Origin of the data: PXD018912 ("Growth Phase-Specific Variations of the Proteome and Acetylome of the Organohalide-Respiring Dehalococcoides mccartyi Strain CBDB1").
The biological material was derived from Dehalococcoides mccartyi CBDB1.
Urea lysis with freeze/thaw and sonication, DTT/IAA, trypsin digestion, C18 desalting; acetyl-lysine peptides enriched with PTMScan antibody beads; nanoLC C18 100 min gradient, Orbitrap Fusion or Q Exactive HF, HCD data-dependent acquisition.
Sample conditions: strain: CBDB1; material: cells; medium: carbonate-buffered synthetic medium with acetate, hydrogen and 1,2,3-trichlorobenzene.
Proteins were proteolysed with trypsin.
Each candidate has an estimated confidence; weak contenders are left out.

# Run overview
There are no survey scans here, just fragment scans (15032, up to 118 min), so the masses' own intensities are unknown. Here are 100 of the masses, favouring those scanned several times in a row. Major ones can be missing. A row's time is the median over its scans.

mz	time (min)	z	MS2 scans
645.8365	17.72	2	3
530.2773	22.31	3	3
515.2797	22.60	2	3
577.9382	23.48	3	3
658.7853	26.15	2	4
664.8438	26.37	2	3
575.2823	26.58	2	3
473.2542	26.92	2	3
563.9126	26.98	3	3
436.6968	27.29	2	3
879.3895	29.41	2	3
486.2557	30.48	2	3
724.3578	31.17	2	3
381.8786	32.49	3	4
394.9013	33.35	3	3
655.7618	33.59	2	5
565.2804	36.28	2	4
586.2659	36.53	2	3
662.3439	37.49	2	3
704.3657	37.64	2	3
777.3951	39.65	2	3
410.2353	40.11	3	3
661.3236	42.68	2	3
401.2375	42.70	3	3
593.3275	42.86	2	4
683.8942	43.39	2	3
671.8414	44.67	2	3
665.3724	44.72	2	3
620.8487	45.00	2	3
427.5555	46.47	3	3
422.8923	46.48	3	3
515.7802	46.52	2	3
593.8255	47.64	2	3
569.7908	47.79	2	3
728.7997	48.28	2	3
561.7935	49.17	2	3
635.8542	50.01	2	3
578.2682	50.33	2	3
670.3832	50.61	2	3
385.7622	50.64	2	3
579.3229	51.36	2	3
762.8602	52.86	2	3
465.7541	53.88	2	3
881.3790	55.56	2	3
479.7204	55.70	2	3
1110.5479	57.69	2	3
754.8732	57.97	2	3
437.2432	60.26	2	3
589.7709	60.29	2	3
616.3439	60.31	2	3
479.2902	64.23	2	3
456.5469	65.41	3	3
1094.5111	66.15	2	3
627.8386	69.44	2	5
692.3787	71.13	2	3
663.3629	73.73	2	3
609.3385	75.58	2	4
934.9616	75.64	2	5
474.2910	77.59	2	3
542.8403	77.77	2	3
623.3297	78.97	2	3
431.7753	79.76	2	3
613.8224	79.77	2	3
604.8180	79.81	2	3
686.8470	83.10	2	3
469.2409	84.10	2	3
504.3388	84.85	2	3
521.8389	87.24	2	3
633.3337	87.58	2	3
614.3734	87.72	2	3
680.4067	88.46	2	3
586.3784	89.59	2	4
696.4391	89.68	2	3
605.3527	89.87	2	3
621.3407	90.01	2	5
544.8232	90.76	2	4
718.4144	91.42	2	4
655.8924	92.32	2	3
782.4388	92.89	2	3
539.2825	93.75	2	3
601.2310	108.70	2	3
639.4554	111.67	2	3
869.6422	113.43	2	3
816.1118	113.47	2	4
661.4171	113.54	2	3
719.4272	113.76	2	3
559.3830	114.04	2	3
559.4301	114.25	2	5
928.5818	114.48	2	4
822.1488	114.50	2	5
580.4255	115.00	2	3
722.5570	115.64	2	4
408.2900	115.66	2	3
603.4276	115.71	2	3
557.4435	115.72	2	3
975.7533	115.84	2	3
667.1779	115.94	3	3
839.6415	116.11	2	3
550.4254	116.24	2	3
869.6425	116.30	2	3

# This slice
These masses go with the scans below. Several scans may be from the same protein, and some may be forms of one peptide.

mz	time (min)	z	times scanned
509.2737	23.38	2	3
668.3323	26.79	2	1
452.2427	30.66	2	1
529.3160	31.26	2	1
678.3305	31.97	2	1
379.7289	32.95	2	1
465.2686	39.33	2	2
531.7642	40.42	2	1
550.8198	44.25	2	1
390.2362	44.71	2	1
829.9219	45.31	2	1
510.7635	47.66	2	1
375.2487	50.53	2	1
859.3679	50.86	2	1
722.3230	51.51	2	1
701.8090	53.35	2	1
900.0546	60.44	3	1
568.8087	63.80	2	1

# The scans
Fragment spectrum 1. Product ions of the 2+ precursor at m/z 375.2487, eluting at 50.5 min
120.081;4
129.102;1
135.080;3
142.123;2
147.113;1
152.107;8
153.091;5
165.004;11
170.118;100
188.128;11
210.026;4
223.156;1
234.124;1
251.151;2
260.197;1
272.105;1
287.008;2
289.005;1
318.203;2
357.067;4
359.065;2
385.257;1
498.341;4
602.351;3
Sequence: no reliable match

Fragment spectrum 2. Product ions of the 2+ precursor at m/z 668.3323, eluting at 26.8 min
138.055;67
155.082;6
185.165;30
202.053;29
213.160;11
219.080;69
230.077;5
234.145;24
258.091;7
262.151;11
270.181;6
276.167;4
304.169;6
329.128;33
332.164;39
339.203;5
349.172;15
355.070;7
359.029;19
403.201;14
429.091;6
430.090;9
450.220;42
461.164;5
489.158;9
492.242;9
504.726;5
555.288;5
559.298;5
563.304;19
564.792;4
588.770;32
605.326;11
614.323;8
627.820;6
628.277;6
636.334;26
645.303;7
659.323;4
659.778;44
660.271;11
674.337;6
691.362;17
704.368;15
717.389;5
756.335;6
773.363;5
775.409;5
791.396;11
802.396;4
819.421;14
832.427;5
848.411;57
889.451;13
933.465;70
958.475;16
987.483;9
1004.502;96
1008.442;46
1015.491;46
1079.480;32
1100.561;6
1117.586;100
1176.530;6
Sequence: AM[Oxidation]IANQQITDSK, 99%
Source protein: MutT (cbdbA416, A0A916NY47)
Annotation:
155.082: b2-CH4SO
219.080: b2
234.145: y2
304.169: a3
332.164: b3
339.203: b4-CH4SO
349.172: y3
403.201: b4
450.220: y4
559.298: y10^2
563.304: y5
628.277: b6-NH3
636.334: p-CH4SO^2
645.303: b6
659.323: p-H2O^2
674.337: y6-NH3
691.362: y6
756.335: b7-NH3
773.363: b7
802.396: y7-NH3
819.421: y7
933.465: y8
1004.502: y9
1100.561: y10-NH3
1117.586: y10
Further peaks fit a co-eluting peptide: C[Carbamidomethyl]PAC[Carbamidomethyl]GGELTESR (2+, m/z 668.78): b2 258.091, y2 262.151, b3 329.128, b4 489.158, y4 492.242, y5 605.326, y8 848.411, y9 1008.442, y10 1079.480, y11 1176.530

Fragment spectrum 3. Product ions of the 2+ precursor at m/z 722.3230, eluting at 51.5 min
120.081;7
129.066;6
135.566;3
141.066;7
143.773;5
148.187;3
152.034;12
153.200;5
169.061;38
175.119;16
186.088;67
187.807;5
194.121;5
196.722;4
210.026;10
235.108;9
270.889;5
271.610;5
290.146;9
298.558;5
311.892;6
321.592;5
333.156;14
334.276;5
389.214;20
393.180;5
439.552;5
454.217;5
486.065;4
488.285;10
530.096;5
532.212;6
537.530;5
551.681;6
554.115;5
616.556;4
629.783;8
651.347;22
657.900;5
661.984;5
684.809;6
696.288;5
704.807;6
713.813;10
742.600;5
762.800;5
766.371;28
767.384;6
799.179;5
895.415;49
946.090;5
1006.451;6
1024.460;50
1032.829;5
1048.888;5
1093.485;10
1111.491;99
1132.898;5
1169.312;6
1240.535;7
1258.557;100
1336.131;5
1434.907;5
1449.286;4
Sequence: GQFSEEDYVVDR, 99%
Source protein: Glutamine amidotransferase, class II (cbdbA1058, A0A916KMP8)
Annotation:
120.081: imm. F
169.061: b2-NH3
175.119: y1
186.088: b2
235.108: internal FS
290.146: y2
333.156: b3
389.214: y3
488.285: y4
629.783: y10^2
651.347: y5
684.809: y11-H2O^2
713.813: p-NH3^2
766.371: y6
895.415: y7
1006.451: y8-H2O
1024.460: y8
1093.485: y9-H2O
1111.491: y9
1258.557: y10

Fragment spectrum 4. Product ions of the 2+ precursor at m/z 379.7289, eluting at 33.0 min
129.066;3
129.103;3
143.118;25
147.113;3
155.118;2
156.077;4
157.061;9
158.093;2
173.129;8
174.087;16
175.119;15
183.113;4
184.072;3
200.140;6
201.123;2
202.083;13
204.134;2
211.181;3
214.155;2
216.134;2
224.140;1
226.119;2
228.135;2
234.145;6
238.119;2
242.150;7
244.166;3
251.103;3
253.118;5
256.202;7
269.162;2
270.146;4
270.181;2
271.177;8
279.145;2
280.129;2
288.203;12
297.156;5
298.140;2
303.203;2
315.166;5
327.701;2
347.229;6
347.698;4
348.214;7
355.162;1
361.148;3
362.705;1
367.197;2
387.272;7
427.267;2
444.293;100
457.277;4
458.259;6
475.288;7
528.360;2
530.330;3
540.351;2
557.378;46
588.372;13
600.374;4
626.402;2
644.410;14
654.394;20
Sequence: NSLGVLR, 99%
Source protein: Mechanosensitive ion channel family protein (cbdbA1663, A0A916KNN6)
Annotation:
158.093: y1-NH3
173.129: internal SL-CO
174.087: a2
175.119: y1
183.113: internal SL-H2O
184.072: b2-H2O
201.123: internal SL
202.083: b2
270.181: internal LGV
271.177: y2-NH3
288.203: y2
297.156: b3-H2O
298.140: b3-NH3
315.166: b3
355.162: b4-NH3
387.272: y3
427.267: y4-NH3
444.293: y4
540.351: y5-NH3
557.378: y5
626.402: y6-H2O
644.410: y6

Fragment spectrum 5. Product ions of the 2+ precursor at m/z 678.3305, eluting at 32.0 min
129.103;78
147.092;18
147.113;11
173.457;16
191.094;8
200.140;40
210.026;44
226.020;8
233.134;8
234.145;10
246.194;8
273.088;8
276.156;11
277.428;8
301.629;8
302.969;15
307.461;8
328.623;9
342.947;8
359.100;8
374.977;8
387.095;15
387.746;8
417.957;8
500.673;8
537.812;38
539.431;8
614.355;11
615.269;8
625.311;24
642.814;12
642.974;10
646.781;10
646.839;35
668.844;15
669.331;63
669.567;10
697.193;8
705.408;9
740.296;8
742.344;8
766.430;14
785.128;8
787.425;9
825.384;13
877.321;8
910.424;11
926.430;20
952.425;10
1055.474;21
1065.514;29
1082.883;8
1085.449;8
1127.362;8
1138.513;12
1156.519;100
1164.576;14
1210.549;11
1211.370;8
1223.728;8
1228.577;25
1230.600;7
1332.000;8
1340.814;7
Sequence: AKTETEC[Carbamidomethyl]FLEK, 98%
Source protein: Glutamine amidotransferase, class II (cbdbA1058, A0A916KMP8)
Annotation:
129.103: y1-H2O
147.113: y1
200.140: b2
276.156: y2
642.814: y10^2
669.331: p-H2O^2
825.384: y6
926.430: y7
1055.474: y8
1138.513: y9-H2O
1156.519: y9

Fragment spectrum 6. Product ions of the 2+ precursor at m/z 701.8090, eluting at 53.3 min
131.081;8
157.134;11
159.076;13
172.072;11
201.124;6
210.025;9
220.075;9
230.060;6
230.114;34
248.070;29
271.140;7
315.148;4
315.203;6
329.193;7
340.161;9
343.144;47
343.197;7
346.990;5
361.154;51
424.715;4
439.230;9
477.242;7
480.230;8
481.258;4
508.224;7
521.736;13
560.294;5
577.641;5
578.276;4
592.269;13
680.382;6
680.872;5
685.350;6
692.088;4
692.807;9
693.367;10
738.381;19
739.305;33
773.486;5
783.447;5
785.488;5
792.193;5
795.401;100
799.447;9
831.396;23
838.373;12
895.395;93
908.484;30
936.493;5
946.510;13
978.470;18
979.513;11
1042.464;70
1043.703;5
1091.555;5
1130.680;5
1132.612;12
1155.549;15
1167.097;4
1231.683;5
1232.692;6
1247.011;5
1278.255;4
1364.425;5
Sequence: C[Carbamidomethyl]SLFGVM[Oxidation]DTSGGR, 99%
Source protein: Glutamine amidotransferase, class II (cbdbA1058, A0A916KMP8)
Annotation:
201.124: internal SL
220.075: a2
230.060: b2-H2O
248.070: b2
343.144: b3-H2O
361.154: b3
477.242: y5
480.230: a4
508.224: b4
521.736: y10^2
578.276: y11^2
592.269: y6
692.807: p-H2O^2
739.305: y7
831.396: y9-CH4SO
838.373: y8
895.395: y9
978.470: y10-CH4SO
1042.464: y10
1091.555: y11-CH4SO
1155.549: y11

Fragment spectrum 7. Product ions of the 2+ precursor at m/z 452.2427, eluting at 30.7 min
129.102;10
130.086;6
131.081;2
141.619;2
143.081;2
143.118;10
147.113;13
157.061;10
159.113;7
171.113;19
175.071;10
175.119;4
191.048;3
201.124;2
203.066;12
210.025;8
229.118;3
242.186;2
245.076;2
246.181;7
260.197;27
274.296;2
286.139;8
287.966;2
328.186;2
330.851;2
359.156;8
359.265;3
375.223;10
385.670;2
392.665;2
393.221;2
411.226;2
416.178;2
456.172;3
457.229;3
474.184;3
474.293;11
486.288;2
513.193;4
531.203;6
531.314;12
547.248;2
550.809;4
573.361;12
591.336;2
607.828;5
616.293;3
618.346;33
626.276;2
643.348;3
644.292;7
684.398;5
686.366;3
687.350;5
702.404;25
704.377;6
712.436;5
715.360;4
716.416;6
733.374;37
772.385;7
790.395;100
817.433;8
Sequence: LGDSGVDIK, 99%
Source protein: Mechanosensitive ion channel family protein (cbdbA1663, A0A916KNN6)
Annotation:
129.102: y1-H2O
130.086: y1-NH3
143.118: a2
147.113: y1
171.113: b2
175.071: internal DS-CO
201.124: internal DI-CO
203.066: internal DS
229.118: internal DI
242.186: y2-H2O
260.197: y2
286.139: b3
328.186: internal VDI
359.156: internal DSGV
375.223: y3
474.293: y4
531.314: y5
616.293: a7
618.346: y6
626.276: b7-H2O
644.292: b7
715.360: y7-H2O
733.374: y7
772.385: y8-H2O
790.395: y8

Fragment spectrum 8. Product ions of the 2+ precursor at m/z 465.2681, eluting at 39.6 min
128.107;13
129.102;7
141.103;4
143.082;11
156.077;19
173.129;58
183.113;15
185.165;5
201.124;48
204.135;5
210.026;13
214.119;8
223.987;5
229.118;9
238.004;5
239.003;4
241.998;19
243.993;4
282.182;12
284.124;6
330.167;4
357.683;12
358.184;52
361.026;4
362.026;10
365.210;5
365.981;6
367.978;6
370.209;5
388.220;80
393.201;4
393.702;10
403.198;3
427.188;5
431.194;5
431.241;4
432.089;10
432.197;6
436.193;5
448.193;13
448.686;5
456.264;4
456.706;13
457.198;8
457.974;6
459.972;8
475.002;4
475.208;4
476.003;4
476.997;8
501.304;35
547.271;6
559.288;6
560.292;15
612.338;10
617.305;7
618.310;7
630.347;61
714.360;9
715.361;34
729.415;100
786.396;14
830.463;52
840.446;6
Sequence: VTVELPSGK, 99%
Source protein: MutT (cbdbA416, A0A916NY47)
Annotation:
129.102: y1-H2O
173.129: a2
183.113: b2-H2O
201.124: b2
204.135: y2
229.118: internal VE
282.182: b3-H2O
330.167: internal TVE
365.210: y7^2
370.209: y4-H2O
388.220: y4
456.264: p-H2O^2
501.304: y5
612.338: y6-H2O
630.347: y6
729.415: y7
830.463: y8

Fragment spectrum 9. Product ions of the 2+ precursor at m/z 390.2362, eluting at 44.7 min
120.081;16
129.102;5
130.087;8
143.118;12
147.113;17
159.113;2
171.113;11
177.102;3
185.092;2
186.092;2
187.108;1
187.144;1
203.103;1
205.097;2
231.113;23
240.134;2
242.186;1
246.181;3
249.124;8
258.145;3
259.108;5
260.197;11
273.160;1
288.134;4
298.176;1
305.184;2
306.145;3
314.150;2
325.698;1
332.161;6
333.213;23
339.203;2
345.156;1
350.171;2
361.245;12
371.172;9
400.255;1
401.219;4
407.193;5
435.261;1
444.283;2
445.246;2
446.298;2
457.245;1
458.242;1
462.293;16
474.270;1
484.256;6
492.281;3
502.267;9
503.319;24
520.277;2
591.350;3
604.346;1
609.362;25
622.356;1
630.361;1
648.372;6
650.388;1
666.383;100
Sequence: LGFTTIK, 99%
Source protein: SnoaL-like domain-containing protein (cbdbA50, A0A916NU29)
Annotation:
120.081: imm. F
129.102: y1-H2O
130.087: y1-NH3
143.118: a2
147.113: y1
171.113: b2
177.102: internal GF-CO
185.092: internal TT-H2O
203.103: internal TT
205.097: internal GF
231.113: internal FT-H2O
242.186: y2-H2O
249.124: internal FT
260.197: y2
288.134: internal GFT-H2O
305.184: y5^2
306.145: internal GFT
332.161: internal FTT-H2O
350.171: internal FTT
361.245: y3
401.219: b4-H2O
407.193: internal GFTT
444.283: y4-H2O
462.293: y4
492.281: a5
502.267: b5-H2O
520.277: b5
591.350: y5-H2O
609.362: y5
648.372: y6-H2O
666.383: y6

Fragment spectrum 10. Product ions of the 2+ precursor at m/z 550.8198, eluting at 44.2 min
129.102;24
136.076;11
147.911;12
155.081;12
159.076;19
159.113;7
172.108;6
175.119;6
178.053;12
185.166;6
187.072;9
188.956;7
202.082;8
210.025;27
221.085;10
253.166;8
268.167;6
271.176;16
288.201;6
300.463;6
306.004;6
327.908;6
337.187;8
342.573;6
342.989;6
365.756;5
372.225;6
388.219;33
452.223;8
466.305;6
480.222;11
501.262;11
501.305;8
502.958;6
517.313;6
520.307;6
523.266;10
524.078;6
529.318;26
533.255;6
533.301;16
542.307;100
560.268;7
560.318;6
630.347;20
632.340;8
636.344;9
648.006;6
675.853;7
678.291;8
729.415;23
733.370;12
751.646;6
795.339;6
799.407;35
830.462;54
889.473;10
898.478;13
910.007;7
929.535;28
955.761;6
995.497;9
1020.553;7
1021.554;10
Compared with scan 8, this peptide measures about 171.10 Da heavier. The peaks in common include that scan's y4, y5, y6, y7 and y8. Shifted by that mass: scan 8's b2 to 372.225 (b3 here).
Sequence: K[Carbamyl]VTVELPSGK, 60% or [Carbamyl]-KVTVELPSGK, 30%
Source protein: MutT (cbdbA416, A0A916NY47)
Annotation, taking the likeliest candidate:
129.102: y1-H2O
253.166: b2-H2O
271.176: b2
372.225: b3
388.219: y4
501.305: y5
542.307: p-NH3^2
630.347: y6
729.415: y7
830.462: y8
929.535: y9

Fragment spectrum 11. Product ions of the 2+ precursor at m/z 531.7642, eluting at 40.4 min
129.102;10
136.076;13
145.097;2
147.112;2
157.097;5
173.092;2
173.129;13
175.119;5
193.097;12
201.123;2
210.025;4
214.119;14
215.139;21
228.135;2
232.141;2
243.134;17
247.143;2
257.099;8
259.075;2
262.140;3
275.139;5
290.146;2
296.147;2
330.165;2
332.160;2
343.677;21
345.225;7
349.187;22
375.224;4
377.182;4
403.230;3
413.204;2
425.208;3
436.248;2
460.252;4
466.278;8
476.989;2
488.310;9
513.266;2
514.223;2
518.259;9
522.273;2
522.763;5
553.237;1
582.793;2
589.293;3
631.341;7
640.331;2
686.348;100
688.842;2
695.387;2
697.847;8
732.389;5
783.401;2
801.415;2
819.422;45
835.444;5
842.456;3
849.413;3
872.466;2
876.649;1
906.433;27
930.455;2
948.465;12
Sequence: GVGYPEDIGR, 99%
Source protein: Glutamine amidotransferase, class II (cbdbA1058, A0A916KMP8)
Annotation:
129.102: a2
136.076: imm. Y
157.097: b2
175.119: y1
214.119: b3
232.141: y2
343.677: y6^2
345.225: y3
349.187: a4
377.182: b4
425.208: y7^2
460.252: y4
522.763: p-H2O^2
589.293: y5
686.348: y6
849.413: y7
906.433: y8
Further peaks fit a co-eluting peptide: IESTIDIDR (2+, m/z 531.28): b2 243.134, y2 290.146, b3 330.165, y3 403.230, y4 518.259, y5 631.341, y6 732.389, y7 819.422, y8 948.465

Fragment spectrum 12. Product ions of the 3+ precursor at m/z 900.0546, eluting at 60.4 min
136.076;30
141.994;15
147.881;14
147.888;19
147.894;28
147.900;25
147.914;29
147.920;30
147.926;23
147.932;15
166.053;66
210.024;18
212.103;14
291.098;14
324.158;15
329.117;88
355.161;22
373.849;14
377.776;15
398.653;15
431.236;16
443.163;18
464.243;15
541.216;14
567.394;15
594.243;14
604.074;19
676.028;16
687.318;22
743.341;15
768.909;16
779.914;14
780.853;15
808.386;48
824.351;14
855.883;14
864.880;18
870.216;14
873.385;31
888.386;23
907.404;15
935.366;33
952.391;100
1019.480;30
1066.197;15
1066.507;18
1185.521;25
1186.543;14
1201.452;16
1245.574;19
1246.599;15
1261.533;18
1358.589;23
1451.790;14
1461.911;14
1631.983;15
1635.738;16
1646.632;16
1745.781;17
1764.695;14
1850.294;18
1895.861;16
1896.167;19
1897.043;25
Sequence: YTTENKAPNPEQGEDAPPEWNYM[Oxidation] via the M+1 peak, 90%
Source protein: SnoaL-like domain-containing protein (cbdbA50, A0A916NU29)
Annotation:
136.076: imm. Y
166.053: y1
324.158: internal PPE
329.117: y2
355.161: internal PEQ
443.163: y3
687.318: b12^2
808.386: b7
864.880: b16-NH3^2
873.385: b16^2
888.386: y7-CH4SO
935.366: y7-NH3
952.391: y7
1019.480: b9
1245.574: b11
1745.781: b16

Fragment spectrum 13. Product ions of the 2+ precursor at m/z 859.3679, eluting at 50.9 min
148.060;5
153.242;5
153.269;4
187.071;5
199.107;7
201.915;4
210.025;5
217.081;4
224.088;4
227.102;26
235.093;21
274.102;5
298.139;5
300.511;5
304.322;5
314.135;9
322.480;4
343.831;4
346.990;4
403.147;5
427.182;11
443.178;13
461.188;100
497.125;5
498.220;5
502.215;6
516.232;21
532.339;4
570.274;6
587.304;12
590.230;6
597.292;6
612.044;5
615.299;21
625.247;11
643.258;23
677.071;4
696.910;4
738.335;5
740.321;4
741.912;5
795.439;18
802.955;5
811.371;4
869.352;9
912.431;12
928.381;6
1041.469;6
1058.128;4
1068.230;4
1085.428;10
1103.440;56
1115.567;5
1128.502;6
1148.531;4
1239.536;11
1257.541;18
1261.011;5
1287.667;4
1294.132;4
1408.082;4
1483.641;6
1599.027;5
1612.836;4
Sequence: VSGEELPEAESEPESE, 99%
Source protein: Mechanosensitive ion channel family protein (cbdbA1663, A0A916KNN6)
Annotation:
148.060: y1
187.071: internal GE
199.107: internal PE-CO
217.081: y2-H2O
227.102: internal PE
235.093: y2
274.102: internal SGE
298.139: internal PEA
314.135: internal SEP
403.147: internal SGEE
427.182: internal PEAE
443.178: y4-H2O
461.188: y4
502.215: b5
587.304: a6
590.230: y5
597.292: b6-H2O
615.299: b6
643.258: internal PEAESE
912.431: b9
1041.469: b10
1085.428: y10-H2O
1103.440: y10
1128.502: b11
1239.536: b12-H2O
1257.541: b12
1483.641: b14

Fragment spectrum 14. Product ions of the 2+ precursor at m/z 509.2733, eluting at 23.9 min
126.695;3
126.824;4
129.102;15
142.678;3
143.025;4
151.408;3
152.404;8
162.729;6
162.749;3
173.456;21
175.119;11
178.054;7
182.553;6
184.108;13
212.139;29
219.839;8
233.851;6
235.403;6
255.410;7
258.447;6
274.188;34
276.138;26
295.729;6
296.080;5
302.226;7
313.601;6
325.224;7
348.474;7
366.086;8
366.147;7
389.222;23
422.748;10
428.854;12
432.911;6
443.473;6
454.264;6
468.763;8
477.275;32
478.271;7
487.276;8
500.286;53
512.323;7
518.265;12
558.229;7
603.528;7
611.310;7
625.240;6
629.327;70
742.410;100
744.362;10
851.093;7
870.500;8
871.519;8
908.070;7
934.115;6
Sequence: M[Oxidation]KIEPEVR, 99%
Source protein: SnoaL-like domain-containing protein (cbdbA50, A0A916NU29)
Annotation:
175.119: y1
212.139: b2-CH4SO
274.188: y2
276.138: b2
325.224: b3-CH4SO
389.222: b3
454.264: b4-CH4SO
477.275: p-CH4SO^2
500.286: y4
518.265: b4
611.310: y5-H2O
629.327: y5
742.410: y6
744.362: b6
870.500: y7

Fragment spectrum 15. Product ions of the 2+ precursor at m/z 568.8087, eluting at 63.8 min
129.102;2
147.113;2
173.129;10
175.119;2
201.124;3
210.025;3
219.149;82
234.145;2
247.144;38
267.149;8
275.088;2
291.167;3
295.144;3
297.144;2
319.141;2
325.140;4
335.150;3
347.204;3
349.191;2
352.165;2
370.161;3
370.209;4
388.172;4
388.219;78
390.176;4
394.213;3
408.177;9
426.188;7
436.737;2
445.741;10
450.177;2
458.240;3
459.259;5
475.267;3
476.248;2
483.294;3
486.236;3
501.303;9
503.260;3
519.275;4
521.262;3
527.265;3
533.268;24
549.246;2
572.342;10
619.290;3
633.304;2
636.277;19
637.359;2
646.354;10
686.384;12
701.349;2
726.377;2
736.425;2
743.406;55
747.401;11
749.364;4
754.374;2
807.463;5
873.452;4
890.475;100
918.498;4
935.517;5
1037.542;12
Sequence: VFFGNALPGSK, 99%
Source protein: Mechanosensitive ion channel family protein (cbdbA1663, A0A916KNN6)
Annotation:
129.102: y1-H2O
147.113: y1
219.149: a2
234.145: y2
247.144: b2
267.149: internal FF-CO
291.167: y3
295.144: internal FF
319.141: internal FGN
352.165: internal FFG
370.209: y4-H2O
388.219: y4
390.176: internal FGNA
394.213: b3
436.737: y9-H2O^2
445.741: y9^2
483.294: y5-H2O
501.303: y5
519.275: y10^2
572.342: y6
619.290: b6-NH3
686.384: y7
726.377: y8-NH3
743.406: y8
873.452: y9-NH3
890.475: y9
1037.542: y10
Further peaks fit a co-eluting peptide: TVQAVVDYLK (2+, m/z 568.32): b2 201.124, y5 637.359, y6 736.425, y7 807.463, y8 935.517

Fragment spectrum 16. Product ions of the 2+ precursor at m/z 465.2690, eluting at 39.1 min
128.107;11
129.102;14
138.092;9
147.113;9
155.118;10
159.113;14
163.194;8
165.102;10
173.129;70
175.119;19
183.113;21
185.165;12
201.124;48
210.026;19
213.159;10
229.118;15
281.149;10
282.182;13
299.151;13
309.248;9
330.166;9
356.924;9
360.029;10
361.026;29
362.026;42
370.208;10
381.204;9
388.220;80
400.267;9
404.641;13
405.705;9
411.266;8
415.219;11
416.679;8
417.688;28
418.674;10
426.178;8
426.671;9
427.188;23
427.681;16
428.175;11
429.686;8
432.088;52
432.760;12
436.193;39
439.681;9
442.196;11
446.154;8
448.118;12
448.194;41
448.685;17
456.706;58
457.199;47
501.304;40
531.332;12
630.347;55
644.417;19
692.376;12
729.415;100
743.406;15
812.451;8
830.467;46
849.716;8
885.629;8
Same precursor as scan 8. The peaks in common include scan 8's b2, y4, y5, y6, y7 and y8.
Sequence: VTVELPSGK, 99%
Source protein: MutT (cbdbA416, A0A916NY47)
Annotation:
129.102: y1-H2O
147.113: y1
173.129: a2
183.113: b2-H2O
201.124: b2
282.182: b3-H2O
330.166: internal TVE
370.208: y4-H2O
388.220: y4
501.304: y5
630.347: y6
729.415: y7
812.451: y8-H2O
830.467: y8

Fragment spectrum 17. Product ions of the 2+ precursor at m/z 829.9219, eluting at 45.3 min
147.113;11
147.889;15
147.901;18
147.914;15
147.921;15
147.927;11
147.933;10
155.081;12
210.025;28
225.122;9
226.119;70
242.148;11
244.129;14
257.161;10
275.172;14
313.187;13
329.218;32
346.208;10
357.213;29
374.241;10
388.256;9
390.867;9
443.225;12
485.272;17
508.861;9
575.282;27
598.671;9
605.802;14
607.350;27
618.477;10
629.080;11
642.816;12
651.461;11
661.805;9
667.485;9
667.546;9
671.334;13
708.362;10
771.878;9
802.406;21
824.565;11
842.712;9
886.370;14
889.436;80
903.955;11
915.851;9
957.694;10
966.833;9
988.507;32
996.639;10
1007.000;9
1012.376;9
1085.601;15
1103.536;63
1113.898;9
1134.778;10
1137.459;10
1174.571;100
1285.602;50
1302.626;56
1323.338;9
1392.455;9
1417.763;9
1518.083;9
Sequence: ATAIQADVSNINDAQK, 99%
Source protein: Oxidoreductase, short chaindehydrogenase (cbdbA689, A0A916KM75)
Annotation:
147.113: y1
155.081: b2-H2O
226.119: b3-H2O
242.148: internal IQ
244.129: b3
257.161: y2-H2O
275.172: y2
313.187: internal AIQ
329.218: a4
346.208: y3
357.213: b4
443.225: y4-H2O
485.272: b5
575.282: y5
642.816: y12-H2O^2
671.334: b7
708.362: y13^2
802.406: y7
889.436: y8
988.507: y9
1103.536: y10
1174.571: y11
1285.602: y12-NH3
1302.626: y12

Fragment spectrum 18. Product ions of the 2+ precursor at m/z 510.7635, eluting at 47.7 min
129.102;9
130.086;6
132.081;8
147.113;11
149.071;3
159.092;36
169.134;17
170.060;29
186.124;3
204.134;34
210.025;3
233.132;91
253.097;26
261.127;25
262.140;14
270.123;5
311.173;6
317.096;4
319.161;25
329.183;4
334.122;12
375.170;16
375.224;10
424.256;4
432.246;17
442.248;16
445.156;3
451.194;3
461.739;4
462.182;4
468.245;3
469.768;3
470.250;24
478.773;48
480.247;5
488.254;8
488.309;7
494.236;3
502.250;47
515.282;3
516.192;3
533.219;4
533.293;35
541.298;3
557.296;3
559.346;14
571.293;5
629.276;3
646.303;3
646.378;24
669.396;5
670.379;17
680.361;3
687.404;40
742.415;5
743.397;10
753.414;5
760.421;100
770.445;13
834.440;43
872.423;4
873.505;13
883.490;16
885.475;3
Sequence: WM[Oxidation]QALLDK, 99%
Source protein: SnoaL-like domain-containing protein (cbdbA50, A0A916NU29)
Annotation:
129.102: y1-H2O
130.086: y1-NH3
147.113: y1
159.092: imm. W
262.140: y2
270.123: b2-CH4SO
334.122: b2
375.224: y3
445.156: b3-NH3
462.182: b3
488.309: y4
502.250: p-NH3^2
516.192: b4-NH3
533.219: b4
559.346: y5
629.276: b5-NH3
646.303: b5
669.396: y6-H2O
670.379: y6-NH3
687.404: y6
770.445: y7-CH4SO
834.440: y7
Further peaks fit a co-eluting peptide: M[Oxidation]INLTIDGK (2+, m/z 510.77): y2 204.134, b2 261.127, y3 319.161, b3 375.170, y4 432.246, b4 488.254, y5 533.293, y6 646.378, y7 760.421, y8 873.505

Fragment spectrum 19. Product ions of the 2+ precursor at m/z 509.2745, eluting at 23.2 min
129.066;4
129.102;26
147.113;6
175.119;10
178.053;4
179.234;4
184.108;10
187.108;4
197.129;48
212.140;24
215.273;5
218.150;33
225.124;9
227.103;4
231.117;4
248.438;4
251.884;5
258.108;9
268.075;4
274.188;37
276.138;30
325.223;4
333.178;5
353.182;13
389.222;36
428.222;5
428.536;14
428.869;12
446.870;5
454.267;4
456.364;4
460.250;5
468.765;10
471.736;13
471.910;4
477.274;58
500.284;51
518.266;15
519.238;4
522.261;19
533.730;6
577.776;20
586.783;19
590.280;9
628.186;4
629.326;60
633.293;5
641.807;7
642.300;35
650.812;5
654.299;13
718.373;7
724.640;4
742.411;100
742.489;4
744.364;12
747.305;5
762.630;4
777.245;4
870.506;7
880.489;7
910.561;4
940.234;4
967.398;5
Same precursor as scan 14. The peaks in common include that scan's b4, b6, y1, y2, y4, y5, y6 and y7.
Sequence: M[Oxidation]KIEPEVR, 99%
Source protein: SnoaL-like domain-containing protein (cbdbA50, A0A916NU29)
Annotation:
175.119: y1
212.140: b2-CH4SO
274.188: y2
276.138: b2
325.223: b3-CH4SO
389.222: b3
454.267: b4-CH4SO
477.274: p-CH4SO^2
500.284: y4
518.266: b4
629.326: y5
742.411: y6
744.364: b6
870.506: y7

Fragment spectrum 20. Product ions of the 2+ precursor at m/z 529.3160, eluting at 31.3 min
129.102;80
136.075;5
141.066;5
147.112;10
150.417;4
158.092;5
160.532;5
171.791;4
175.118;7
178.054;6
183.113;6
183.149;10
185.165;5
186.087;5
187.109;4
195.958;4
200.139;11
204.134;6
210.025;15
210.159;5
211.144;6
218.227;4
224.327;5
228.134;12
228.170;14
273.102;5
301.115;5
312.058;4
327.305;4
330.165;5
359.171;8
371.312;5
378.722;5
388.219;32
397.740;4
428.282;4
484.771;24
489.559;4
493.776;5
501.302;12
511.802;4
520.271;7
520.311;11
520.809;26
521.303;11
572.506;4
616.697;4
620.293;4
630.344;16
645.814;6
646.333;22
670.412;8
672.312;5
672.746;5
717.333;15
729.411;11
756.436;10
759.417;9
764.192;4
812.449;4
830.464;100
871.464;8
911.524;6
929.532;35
Compared with scan 16, the neutral mass is about 128.09 Da heavier. The peaks in common include that scan's y1, y4, y5, y6, y7 and y8.
Sequence: KVTVELPSGK, 99%
Source protein: MutT (cbdbA416, A0A916NY47)
Annotation:
129.102: y1-H2O
147.112: y1
187.109: y2-NH3
204.134: y2
210.159: b2-H2O
211.144: b2-NH3
228.170: b2
330.165: internal TVE
388.219: y4
428.282: b4
501.302: y5
520.311: p-H2O^2
630.344: y6
670.412: b6
729.411: y7
812.449: y8-H2O
830.464: y8
911.524: b9
929.532: y9

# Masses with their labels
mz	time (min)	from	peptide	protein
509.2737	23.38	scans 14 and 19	M[Oxidation]KIEPEVR	cbdbA50
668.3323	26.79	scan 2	AM[Oxidation]IANQQITDSK	cbdbA416
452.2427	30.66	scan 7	LGDSGVDIK	Mechanosensitive ion channel family protein (A0A916KNN6)
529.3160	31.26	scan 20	KVTVELPSGK	cbdbA416
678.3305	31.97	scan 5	AKTETEC[Carbamidomethyl]FLEK	Glutamine amidotransferase, class II (A0A916KMP8)
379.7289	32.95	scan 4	NSLGVLR	Mechanosensitive ion channel family protein (A0A916KNN6)
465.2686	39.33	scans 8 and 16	VTVELPSGK	cbdbA416
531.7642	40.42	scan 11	GVGYPEDIGR	Glutamine amidotransferase, class II (A0A916KMP8)
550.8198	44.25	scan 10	K[Carbamyl]VTVELPSGK (site uncertain)	cbdbA416
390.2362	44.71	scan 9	LGFTTIK	cbdbA50
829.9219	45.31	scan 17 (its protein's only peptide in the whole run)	ATAIQADVSNINDAQK	cbdbA689 (rests on one peptide)
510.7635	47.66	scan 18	WM[Oxidation]QALLDK	cbdbA50
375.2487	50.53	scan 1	unknown	-
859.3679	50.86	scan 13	VSGEELPEAESEPESE	Mechanosensitive ion channel family protein (A0A916KNN6)
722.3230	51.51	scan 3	GQFSEEDYVVDR	Glutamine amidotransferase, class II (A0A916KMP8)
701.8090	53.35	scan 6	C[Carbamidomethyl]SLFGVM[Oxidation]DTSGGR	Glutamine amidotransferase, class II (A0A916KMP8)
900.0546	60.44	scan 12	YTTENKAPNPEQGEDAPPEWNYM[Oxidation] via the M+1 peak	cbdbA50
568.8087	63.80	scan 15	VFFGNALPGSK	Mechanosensitive ion channel family protein (A0A916KNN6)

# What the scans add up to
- Scans 2, 8, 10, 16 and 20: 3 peptides of MutT (cbdbA416, A0A916NY47). These scans cover residues 21-30 and 151-162 of its 176 residues.
- Scans 3, 5, 6 and 11: 4 peptides of Glutamine amidotransferase, class II (cbdbA1058, A0A916KMP8). These scans cover residues 20-32, 80-90, 127-138 and 163-172 of its 376 residues.
- Scans 4, 7, 13 and 15: 4 peptides of Mechanosensitive ion channel family protein (cbdbA1663, A0A916KNN6). These scans cover residues 370-376, 380-388, 427-437 and 443-458 of its 458 residues.
- Scans 9, 12, 14, 18 and 19: 4 peptides of SnoaL-like domain-containing protein (cbdbA50, A0A916NU29). These scans cover residues 1-8, 60-67, 75-81 and 155-177 of its 177 residues.